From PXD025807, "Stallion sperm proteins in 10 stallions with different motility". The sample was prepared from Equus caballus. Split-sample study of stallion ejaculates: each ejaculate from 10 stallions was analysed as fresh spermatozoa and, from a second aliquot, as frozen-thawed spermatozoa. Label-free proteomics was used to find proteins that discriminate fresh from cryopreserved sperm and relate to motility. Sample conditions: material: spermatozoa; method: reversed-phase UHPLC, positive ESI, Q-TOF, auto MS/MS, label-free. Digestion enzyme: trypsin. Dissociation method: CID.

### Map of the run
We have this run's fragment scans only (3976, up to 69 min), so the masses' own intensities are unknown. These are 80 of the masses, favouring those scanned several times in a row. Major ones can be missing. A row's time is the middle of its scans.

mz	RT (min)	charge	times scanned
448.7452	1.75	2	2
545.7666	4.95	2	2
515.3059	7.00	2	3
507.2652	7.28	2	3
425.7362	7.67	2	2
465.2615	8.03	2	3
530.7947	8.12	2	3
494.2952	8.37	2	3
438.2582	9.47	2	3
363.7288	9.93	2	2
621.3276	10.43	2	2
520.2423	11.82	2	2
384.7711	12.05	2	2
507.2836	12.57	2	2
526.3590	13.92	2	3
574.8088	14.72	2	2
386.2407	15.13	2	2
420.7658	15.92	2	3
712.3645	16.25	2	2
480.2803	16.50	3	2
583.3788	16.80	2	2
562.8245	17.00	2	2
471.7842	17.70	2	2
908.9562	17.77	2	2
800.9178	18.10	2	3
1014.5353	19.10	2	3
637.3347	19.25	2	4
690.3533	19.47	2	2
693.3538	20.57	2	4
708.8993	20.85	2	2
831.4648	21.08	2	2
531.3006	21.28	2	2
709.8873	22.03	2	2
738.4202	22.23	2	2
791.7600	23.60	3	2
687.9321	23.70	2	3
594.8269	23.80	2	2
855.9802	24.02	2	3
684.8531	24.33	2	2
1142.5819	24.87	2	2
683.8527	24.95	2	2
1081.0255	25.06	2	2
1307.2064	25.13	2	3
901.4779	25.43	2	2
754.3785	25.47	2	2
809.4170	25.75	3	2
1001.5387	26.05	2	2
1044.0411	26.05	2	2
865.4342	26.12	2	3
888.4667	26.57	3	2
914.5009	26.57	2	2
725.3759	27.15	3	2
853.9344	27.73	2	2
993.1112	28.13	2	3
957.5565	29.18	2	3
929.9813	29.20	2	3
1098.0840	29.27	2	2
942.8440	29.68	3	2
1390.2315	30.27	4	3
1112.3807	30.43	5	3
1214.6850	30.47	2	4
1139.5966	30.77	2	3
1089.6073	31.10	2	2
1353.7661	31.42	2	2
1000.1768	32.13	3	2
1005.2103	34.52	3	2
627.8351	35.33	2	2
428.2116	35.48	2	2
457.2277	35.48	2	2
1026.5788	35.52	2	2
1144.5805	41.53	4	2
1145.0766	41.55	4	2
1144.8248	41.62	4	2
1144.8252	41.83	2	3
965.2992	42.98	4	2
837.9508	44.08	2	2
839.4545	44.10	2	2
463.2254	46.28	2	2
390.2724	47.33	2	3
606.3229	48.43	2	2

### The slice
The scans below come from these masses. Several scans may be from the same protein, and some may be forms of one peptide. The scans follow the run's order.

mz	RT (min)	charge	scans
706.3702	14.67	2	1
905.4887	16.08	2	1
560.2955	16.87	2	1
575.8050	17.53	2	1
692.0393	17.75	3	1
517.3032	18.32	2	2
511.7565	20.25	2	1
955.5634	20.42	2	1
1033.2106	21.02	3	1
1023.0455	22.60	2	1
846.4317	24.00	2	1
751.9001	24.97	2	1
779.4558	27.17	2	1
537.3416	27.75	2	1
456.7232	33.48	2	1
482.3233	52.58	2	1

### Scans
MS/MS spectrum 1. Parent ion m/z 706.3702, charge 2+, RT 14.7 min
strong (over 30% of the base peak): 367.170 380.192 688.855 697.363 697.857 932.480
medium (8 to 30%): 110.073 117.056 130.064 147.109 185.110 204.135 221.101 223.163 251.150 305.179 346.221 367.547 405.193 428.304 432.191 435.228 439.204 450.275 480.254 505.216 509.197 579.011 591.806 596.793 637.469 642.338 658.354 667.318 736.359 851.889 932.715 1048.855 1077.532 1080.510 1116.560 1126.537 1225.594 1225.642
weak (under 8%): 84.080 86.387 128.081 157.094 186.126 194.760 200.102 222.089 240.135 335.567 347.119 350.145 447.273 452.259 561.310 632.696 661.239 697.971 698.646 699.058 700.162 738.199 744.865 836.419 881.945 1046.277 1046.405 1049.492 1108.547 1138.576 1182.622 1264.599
Interpreted peaks:
| m/z | ion |
|---|---|
| 697.857 | p-NH3++ |
| 697.363 | p-H2O++ |
| 932.480 | y9 |
| 367.170 | b3 |
| 480.254 | b4 |
| 642.338 | y12++ |
| 305.179 | y3 |
| 147.109 | y1 |
| 432.191 | int(TC[Carbamidomethyl]GI) |
| 110.073 | Imm-H |
| 204.135 | y2 |
| 736.359 | y7 |
| 350.145 | b3-NH3 |
| 1182.622 | y11 |
| 84.080 | Imm-K-NH3 |
| 452.259 | a4 |
Ranking:
1) QTHLPVTC[Carbamidomethyl]GITGK - near certain, 99%

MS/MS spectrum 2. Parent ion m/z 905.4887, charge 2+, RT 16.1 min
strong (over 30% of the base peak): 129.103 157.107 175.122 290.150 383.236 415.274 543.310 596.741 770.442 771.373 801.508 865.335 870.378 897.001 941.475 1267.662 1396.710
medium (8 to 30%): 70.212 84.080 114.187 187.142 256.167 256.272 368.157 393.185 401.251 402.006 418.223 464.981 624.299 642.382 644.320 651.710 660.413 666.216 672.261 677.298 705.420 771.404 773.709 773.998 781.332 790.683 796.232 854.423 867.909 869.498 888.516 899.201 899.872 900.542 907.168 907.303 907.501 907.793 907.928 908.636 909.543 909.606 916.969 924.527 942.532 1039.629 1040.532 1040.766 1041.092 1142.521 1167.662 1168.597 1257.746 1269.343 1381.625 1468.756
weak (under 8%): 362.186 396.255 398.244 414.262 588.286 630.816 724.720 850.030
Interpreted peaks:
| m/z | ion |
|---|---|
| 175.122 | y1 |
| 543.310 | b5 |
| 157.107 | y1-H2O |
| 941.475 | y9 |
| 771.373 | y7 |
| 1267.662 | y12 |
| 1396.710 | y13 |
| 770.442 | b7 |
| 1039.629 | b10 |
| 1167.662 | b11 |
| 187.142 | a2 |
| 1168.597 | y11 |
| 869.498 | b8 |
| 642.382 | b6 |
| 1040.532 | y10 |
| 84.080 | Imm-K-NH3 |
| 396.255 | b4-H2O |
| 414.262 | b4 |
Ranking:
1) TLKAEVQVGLQPGQGER - near certain, 99%

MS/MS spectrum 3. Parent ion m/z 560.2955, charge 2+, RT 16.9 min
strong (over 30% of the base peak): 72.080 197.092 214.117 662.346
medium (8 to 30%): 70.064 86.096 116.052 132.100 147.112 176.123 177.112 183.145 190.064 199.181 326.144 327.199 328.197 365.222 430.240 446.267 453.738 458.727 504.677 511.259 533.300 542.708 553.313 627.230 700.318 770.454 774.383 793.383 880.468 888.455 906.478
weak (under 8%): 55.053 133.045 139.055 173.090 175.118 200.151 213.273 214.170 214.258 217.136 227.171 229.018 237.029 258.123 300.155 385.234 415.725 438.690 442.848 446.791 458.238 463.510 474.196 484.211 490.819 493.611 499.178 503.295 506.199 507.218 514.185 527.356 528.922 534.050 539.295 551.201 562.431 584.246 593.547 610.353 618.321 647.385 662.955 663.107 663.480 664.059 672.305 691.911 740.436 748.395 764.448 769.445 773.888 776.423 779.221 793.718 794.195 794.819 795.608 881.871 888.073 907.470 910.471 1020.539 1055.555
Interpreted peaks:
| m/z | ion |
|---|---|
| 214.117 | b2 |
| 662.346 | y6 |
| 72.080 | Imm-V |
| 197.092 | b2-NH3 |
| 793.383 | y7 |
| 906.478 | y8 |
| 327.199 | b3 |
| 533.300 | y5 |
| 86.096 | Imm-L/I |
| 453.738 | y8++ |
| 446.267 | y4 |
| 888.455 | y8-H2O |
| 175.118 | y1 |
| 458.238 | b4 |
Ranking:
1) VNIMESSAIR - near certain, 99%

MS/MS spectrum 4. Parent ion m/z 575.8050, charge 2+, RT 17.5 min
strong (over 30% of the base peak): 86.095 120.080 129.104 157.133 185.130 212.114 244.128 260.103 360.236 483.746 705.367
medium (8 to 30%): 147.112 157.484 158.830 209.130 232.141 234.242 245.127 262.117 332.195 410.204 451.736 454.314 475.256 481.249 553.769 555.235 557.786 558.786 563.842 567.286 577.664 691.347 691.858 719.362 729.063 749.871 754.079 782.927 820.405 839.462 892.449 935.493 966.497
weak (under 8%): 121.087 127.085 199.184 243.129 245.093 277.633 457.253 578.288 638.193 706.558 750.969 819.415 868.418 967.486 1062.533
Interpreted peaks:
| m/z | ion |
|---|---|
| 483.746 | y8++ |
| 157.133 | a2 |
| 120.080 | Imm-F |
| 360.236 | y3 |
| 705.367 | y6 |
| 86.095 | Imm-L/I |
| 185.130 | b2 |
| 966.497 | y8 |
| 332.195 | b3 |
| 147.112 | y1 |
| 475.256 | y4 |
| 567.286 | p-NH3++ |
| 410.204 | y7++ |
| 262.117 | int(FN) |
| 819.415 | y7 |
| 1062.533 | y9-NH3 |
| 457.253 | y4-H2O |
Ranking:
1) ALFNMVDGRK - near certain, 99%

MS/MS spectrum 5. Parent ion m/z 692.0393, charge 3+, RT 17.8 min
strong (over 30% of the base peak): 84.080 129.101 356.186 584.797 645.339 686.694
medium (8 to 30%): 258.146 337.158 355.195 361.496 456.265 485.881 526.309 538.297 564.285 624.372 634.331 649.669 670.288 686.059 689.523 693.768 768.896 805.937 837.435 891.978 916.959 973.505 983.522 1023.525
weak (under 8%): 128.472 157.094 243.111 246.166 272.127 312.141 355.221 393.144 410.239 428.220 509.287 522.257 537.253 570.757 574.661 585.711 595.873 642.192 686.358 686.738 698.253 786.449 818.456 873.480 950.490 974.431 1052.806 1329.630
Interpreted peaks:
| m/z | ion |
|---|---|
| 84.080 | Imm-K-NH3 |
| 891.978 | y16++ |
| 538.297 | b4 |
| 526.309 | y9++ |
| 1023.525 | b9 |
| 768.896 | y14++ |
| 973.505 | y17++ |
| 686.358 | p-NH3+++ |
| 818.456 | y15++ |
| 786.449 | y7 |
| 950.490 | b17++ |
Ranking:
1) KYFVGDEALHKGDVLQVR - very likely, 90%

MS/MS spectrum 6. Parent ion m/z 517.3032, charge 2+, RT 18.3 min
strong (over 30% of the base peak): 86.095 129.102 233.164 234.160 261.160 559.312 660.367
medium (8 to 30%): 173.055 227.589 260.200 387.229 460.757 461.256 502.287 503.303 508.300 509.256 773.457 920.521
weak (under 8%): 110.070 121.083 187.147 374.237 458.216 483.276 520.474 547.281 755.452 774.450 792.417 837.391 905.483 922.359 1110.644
Interpreted peaks:
| m/z | ion |
|---|---|
| 261.160 | b2 |
| 660.367 | b6 |
| 233.164 | a2 |
| 86.095 | Imm-L/I |
| 559.312 | y6 |
| 129.102 | y1-H2O |
| 773.457 | y8 |
| 920.521 | y9 |
| 387.229 | y8++ |
| 460.757 | y9++ |
| 508.300 | p-H2O++ |
| 374.237 | b3 |
| 755.452 | y8-H2O |
Ranking:
1) LFLTGQVGAK - near certain, 99%

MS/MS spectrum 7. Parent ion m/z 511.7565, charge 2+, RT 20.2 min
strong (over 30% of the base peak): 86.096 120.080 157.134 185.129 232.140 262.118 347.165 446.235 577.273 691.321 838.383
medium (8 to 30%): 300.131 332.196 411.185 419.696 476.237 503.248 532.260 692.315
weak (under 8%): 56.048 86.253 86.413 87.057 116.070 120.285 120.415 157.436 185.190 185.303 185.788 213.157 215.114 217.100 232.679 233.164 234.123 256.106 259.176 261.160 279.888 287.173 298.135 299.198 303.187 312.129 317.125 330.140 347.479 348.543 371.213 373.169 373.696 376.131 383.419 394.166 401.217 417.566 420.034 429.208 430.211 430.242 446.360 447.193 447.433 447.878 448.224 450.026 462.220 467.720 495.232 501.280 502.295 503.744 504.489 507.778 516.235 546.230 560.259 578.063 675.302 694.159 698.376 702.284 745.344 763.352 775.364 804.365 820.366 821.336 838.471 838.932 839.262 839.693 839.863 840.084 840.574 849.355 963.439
Compared with scan 4, the neutral mass is about 128.10 Da lighter. Shared peaks include scan 4's b2 and b3. Shifted by that mass, divided by the ion's charge: that scan's y3 to 232.140 (y2 here), y4 to 347.165 (y3 here), y7 to 691.321 (y6 here), y8 to 838.383 (y7 here), y8++ to 419.696 (y7++ here).
Interpreted peaks:
| m/z | ion |
|---|---|
| 157.134 | a2 |
| 838.383 | y7 |
| 185.129 | b2 |
| 446.235 | b4 |
| 232.140 | y2 |
| 86.096 | Imm-L/I |
| 120.080 | Imm-F |
| 577.273 | b5 |
| 262.118 | int(FN) |
| 347.165 | y3 |
| 691.321 | y6 |
| 419.696 | y7++ |
| 503.248 | p-NH3++ |
| 332.196 | b3 |
| 411.185 | y7-NH3++ |
| 476.237 | y8++ |
| 233.164 | int(LF-CO) |
| 560.259 | b5-NH3 |
| 330.140 | y3-NH3 |
| 215.114 | y2-NH3 |
| 261.160 | int(LF) |
| 467.720 | y8-NH3++ |
| 234.123 | int(FN-CO) |
| 429.208 | b4-NH3 |
| 820.366 | y7-H2O |
Ranking:
1) ALFNMVDGR - near certain, 99%

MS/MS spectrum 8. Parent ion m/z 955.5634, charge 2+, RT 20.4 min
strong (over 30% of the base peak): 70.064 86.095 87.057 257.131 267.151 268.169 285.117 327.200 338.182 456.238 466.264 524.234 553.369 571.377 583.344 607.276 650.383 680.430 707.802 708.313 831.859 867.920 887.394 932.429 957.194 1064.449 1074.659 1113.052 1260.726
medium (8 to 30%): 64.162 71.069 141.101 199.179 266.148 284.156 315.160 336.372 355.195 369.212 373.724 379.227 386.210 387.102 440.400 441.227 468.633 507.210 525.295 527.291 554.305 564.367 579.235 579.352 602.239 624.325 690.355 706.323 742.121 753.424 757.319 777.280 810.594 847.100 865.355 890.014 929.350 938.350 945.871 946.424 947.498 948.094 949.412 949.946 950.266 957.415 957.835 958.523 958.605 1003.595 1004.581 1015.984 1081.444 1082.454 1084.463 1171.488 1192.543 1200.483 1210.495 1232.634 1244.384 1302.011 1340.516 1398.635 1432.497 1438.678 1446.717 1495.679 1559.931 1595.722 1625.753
Interpreted peaks:
| m/z | ion |
|---|---|
| 650.383 | b7 |
| 70.064 | Imm-P |
| 466.264 | b5 |
| 86.095 | Imm-L/I |
| 1260.726 | y12 |
| 141.101 | a2 |
| 379.227 | b4 |
| 266.148 | b3 |
| 1003.595 | b10 |
| 527.291 | y5 |
Ranking:
1) APPLSAIPQKAPVIPAPSR - very likely, 85%

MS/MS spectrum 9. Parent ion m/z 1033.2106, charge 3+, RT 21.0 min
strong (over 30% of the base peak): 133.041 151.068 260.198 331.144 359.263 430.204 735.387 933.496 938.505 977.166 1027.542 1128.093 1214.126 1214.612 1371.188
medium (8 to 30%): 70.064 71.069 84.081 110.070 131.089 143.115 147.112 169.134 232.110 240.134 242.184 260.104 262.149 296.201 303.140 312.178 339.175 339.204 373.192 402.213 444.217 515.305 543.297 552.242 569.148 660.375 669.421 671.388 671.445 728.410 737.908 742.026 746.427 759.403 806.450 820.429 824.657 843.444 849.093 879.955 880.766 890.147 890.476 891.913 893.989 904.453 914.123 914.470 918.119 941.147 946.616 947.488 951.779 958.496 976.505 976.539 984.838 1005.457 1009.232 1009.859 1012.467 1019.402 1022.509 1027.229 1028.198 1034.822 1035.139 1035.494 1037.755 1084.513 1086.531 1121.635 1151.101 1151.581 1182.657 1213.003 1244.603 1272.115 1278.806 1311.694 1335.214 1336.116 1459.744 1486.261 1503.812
Interpreted peaks:
| m/z | ion |
|---|---|
| 331.144 | b3 |
| 1027.542 | p-NH3+++ |
| 359.263 | y3 |
| 430.204 | b4 |
| 1214.126 | y23++ |
| 260.198 | y2 |
| 133.041 | Imm-C(cam) |
| 1128.093 | y21++ |
| 669.421 | y7 |
| 373.192 | int(C[Carbamidomethyl]VL) |
| 1272.115 | b24++ |
| 976.505 | y27+++ |
| 70.064 | Imm-P |
| 110.070 | Imm-H |
| 1022.509 | b19++ |
| 820.429 | b16++ |
| 843.444 | b8 |
| 84.081 | Imm-K-NH3 |
| 671.388 | b6 |
| 958.496 | b18++ |
| 147.112 | y1 |
| 402.213 | a4 |
| 242.184 | y2-H2O |
| 1027.229 | p-H2O+++ |
| 143.115 | a2 |
| 728.410 | b7 |
| 543.297 | b5 |
| 1182.657 | y11 |
| 893.989 | b17++ |
| 1311.694 | y12 |
Ranking:
1) AVC[Carbamidomethyl]VLKGDGPVHGVIHFEQQQEGGPVVLK - near certain, 99%

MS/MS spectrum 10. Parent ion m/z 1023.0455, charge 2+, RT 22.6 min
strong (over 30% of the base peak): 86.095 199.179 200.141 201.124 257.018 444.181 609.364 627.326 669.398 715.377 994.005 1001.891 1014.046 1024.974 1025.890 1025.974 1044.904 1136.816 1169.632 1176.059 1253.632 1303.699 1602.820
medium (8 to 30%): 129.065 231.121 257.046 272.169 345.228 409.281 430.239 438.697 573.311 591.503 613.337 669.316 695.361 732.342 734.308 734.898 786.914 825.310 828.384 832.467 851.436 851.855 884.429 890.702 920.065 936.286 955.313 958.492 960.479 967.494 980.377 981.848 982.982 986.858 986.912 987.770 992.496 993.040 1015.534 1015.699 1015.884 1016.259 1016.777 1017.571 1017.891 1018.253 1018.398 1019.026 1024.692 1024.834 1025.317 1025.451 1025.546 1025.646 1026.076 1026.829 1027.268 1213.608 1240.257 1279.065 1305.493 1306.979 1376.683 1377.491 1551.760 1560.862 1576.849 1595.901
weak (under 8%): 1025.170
Interpreted peaks:
| m/z | ion |
|---|---|
| 1014.046 | p-H2O++ |
| 1303.699 | y11 |
| 86.095 | Imm-L/I |
| 669.398 | y6 |
| 1376.683 | b13 |
| 129.065 | b2 |
| 613.337 | b7 |
| 345.228 | y3 |
| 967.494 | b10 |
| 832.467 | y7 |
| 1213.608 | b12 |
Ranking:
1) AGLAGSREPQFVYPNIIGR - very likely, 90%

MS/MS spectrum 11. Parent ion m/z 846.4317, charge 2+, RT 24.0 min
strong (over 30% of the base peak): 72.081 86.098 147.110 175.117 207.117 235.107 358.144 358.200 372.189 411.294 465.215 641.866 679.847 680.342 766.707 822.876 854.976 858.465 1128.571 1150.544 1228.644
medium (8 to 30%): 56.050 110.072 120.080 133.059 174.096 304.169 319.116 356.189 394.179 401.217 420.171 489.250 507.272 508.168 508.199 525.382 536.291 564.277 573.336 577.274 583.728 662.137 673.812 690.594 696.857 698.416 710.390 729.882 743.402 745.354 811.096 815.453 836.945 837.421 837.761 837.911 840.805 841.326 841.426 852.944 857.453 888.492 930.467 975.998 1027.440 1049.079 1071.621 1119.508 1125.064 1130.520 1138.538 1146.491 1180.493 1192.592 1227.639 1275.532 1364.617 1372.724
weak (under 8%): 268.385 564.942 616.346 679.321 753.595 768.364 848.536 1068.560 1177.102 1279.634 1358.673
Interpreted peaks:
| m/z | ion |
|---|---|
| 235.107 | b2 |
| 465.215 | b4 |
| 86.098 | Imm-L/I |
| 679.847 | y12++ |
| 72.081 | Imm-V |
| 1128.571 | y10 |
| 175.117 | y1 |
| 207.117 | a2 |
| 394.179 | int(YVM) |
| 1227.639 | y11 |
| 573.336 | y5 |
| 120.080 | Imm-F |
| 837.911 | p-NH3++ |
| 837.421 | p-H2O++ |
| 507.272 | y9++ |
| 710.390 | y6 |
| 857.453 | y7 |
| 564.277 | b5 |
| 110.072 | Imm-H |
| 1119.508 | b10 |
| 1358.673 | y12 |
| 679.321 | b6 |
Ranking:
1) AYVMVDGVFHGVLER - near certain, 99%

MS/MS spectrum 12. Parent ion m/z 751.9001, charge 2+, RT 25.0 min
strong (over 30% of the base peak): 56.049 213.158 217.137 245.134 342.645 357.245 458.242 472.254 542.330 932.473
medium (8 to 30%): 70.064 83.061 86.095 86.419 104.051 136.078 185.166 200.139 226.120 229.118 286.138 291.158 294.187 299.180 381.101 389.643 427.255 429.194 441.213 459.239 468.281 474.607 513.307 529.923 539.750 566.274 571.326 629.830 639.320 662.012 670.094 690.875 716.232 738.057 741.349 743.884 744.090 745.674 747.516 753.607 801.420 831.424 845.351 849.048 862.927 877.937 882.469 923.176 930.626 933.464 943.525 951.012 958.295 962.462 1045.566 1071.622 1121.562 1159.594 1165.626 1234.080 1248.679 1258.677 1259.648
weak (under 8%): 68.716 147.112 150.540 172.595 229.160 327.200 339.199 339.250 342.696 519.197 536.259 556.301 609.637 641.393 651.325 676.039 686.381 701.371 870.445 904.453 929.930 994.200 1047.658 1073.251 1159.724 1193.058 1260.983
Interpreted peaks:
| m/z | ion |
|---|---|
| 217.137 | a2 |
| 458.242 | b4 |
| 357.245 | y3 |
| 932.473 | y8 |
| 245.134 | b2 |
| 542.330 | y5 |
| 1159.594 | y10 |
| 441.213 | b4-NH3 |
| 86.095 | Imm-L/I |
| 571.326 | b5 |
| 629.830 | y11++ |
| 1045.566 | y9 |
| 468.281 | y4-NH3 |
| 801.420 | y7 |
| 70.064 | Imm-P |
| 1258.677 | y11 |
| 104.051 | Imm-M |
| 147.112 | y1 |
| 686.381 | y12++ |
| 641.393 | y6 |
| 327.200 | int(IVN) |
Ranking:
1) MIVNIMC[Carbamidomethyl]VGQPLK - near certain, 99%

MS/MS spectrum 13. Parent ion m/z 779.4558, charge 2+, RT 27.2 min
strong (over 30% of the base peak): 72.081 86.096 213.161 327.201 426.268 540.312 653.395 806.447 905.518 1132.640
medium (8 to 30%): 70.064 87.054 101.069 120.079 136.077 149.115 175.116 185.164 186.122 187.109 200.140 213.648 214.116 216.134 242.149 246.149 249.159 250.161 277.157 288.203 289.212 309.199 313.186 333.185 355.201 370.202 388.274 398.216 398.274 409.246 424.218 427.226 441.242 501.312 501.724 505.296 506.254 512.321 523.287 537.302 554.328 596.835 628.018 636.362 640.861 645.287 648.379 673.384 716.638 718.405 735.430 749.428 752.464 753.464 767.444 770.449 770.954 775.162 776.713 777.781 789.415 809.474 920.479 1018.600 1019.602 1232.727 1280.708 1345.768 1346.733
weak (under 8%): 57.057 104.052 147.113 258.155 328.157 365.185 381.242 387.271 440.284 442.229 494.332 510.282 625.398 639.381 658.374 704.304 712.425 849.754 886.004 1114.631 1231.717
Interpreted peaks:
| m/z | ion |
|---|---|
| 806.447 | y7 |
| 327.201 | b3 |
| 905.518 | y8 |
| 213.161 | b2 |
| 426.268 | b4 |
| 1132.640 | y10 |
| 653.395 | b6 |
| 72.081 | Imm-V |
| 86.096 | Imm-L/I |
| 540.312 | b5 |
| 441.242 | int(LNVN) |
| 185.164 | a2 |
| 523.287 | b5-NH3 |
| 648.379 | y5 |
| 673.384 | y12++ |
| 288.203 | y2 |
| 770.954 | p-H2O++ isotope |
| 501.312 | y4 |
| 749.428 | y6 |
| 186.122 | int(NV-CO) |
| 214.116 | int(NV) |
| 87.054 | Imm-N |
| 789.415 | y7-NH3 |
| 175.116 | y1 |
| 398.274 | a4 |
| 735.430 | b7-NH3 |
| 1345.768 | y12 |
| 809.474 | b8 |
| 636.362 | b6-NH3 |
| 752.464 | b7 |
| 770.449 | p-H2O++ |
| 1232.727 | y11 isotope |
| 120.079 | Imm-F |
| 1018.600 | y9 |
| 409.246 | b4-NH3 |
| 1114.631 | y10-H2O |
| 1231.717 | y11 |
| 625.398 | a6 |
| 387.271 | y3 |
Ranking:
1) VLNVNLVGTFNVIR - near certain, 98%

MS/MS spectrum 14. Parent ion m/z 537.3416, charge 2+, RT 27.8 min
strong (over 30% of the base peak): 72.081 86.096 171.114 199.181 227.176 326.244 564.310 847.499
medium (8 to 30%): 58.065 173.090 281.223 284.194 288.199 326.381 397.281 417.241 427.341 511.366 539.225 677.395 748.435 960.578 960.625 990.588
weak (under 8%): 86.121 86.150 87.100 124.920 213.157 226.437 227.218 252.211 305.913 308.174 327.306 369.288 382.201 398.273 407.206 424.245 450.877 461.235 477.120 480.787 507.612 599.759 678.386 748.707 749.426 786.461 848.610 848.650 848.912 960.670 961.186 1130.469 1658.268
Interpreted peaks:
| m/z | ion |
|---|---|
| 847.499 | y7 |
| 227.176 | b2 |
| 86.096 | Imm-L/I |
| 199.181 | a2 |
| 72.081 | Imm-V |
| 564.310 | y4 |
| 326.244 | b3 |
| 171.114 | int(VA) |
| 397.281 | b4 |
| 748.435 | y6 |
| 677.395 | y5 |
| 284.194 | int(IVA) |
| 960.578 | y8 |
| 288.199 | y2 |
| 417.241 | y3 |
| 461.235 | int(ALFE) |
| 87.100 | Imm-L/I isotope |
| 480.787 | y8++ |
| 424.245 | y7++ |
| 786.461 | b7 |
| 213.157 | int(IV) |
Ranking:
1) IIVALFEIR - near certain, 99%

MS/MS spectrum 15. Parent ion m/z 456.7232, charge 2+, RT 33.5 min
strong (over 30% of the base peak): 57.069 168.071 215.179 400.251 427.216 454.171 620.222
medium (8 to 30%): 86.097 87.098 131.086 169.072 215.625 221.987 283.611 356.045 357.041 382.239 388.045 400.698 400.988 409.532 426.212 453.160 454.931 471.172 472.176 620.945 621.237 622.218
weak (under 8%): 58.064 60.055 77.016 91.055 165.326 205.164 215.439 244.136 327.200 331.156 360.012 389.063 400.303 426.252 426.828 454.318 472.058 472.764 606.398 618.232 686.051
Interpreted peaks: nothing assigned
Ranking: unknown

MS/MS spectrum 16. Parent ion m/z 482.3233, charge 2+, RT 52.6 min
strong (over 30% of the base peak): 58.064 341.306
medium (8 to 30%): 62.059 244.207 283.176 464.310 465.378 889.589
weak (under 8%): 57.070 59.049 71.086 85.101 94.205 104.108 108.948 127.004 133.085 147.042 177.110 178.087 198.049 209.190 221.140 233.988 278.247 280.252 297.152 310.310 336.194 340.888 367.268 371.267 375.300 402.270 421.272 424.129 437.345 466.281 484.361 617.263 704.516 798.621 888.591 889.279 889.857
Interpreted peaks: nothing assigned
Ranking: no confident match

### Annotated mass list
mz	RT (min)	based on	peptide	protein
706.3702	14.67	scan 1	QTHLPVTC[Carbamidomethyl]GITGK	Uncharacterized protein (A0A3Q2KZ83)
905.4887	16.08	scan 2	TLKAEVQVGLQPGQGER	ARMT1
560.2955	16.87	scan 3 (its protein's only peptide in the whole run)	VNIMESSAIR	PPEF1 (rests on one peptide)
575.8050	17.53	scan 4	ALFNMVDGRK	NT5C1B
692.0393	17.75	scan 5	KYFVGDEALHKGDVLQVR	ACTRT2
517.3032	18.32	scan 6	LFLTGQVGAK	GLB1L
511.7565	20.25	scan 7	ALFNMVDGR	NT5C1B
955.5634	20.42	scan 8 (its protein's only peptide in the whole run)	APPLSAIPQKAPVIPAPSR	GARIN5B (rests on one peptide)
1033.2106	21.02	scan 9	AVC[Carbamidomethyl]VLKGDGPVHGVIHFEQQQEGGPVVLK	SOD1
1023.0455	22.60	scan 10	AGLAGSREPQFVYPNIIGR	ACTRT3
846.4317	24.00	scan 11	AYVMVDGVFHGVLER	GLB1L
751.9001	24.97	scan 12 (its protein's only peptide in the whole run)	MIVNIMC[Carbamidomethyl]VGQPLK	Peptidase S1 domain-containing protein (F7DGL8) (rests on one peptide)
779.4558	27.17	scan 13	VLNVNLVGTFNVIR	SMC1A
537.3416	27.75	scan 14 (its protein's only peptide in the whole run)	IIVALFEIR	SPZ1 (rests on one peptide)
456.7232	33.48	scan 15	unassigned	-
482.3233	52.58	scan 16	unassigned	-

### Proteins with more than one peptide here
- Scans 4 and 7: 2 peptides of 5'-nucleotidase, cytosolic IB (NT5C1B, F7AJ59). These scans cover residues 311-320 of its 608 residues.
- Scans 6 and 11: 2 peptides of Galactosidase beta 1 like (GLB1L, A0A9L0TRA2). These scans cover residues 539-553 and 559-568 of its 750 residues.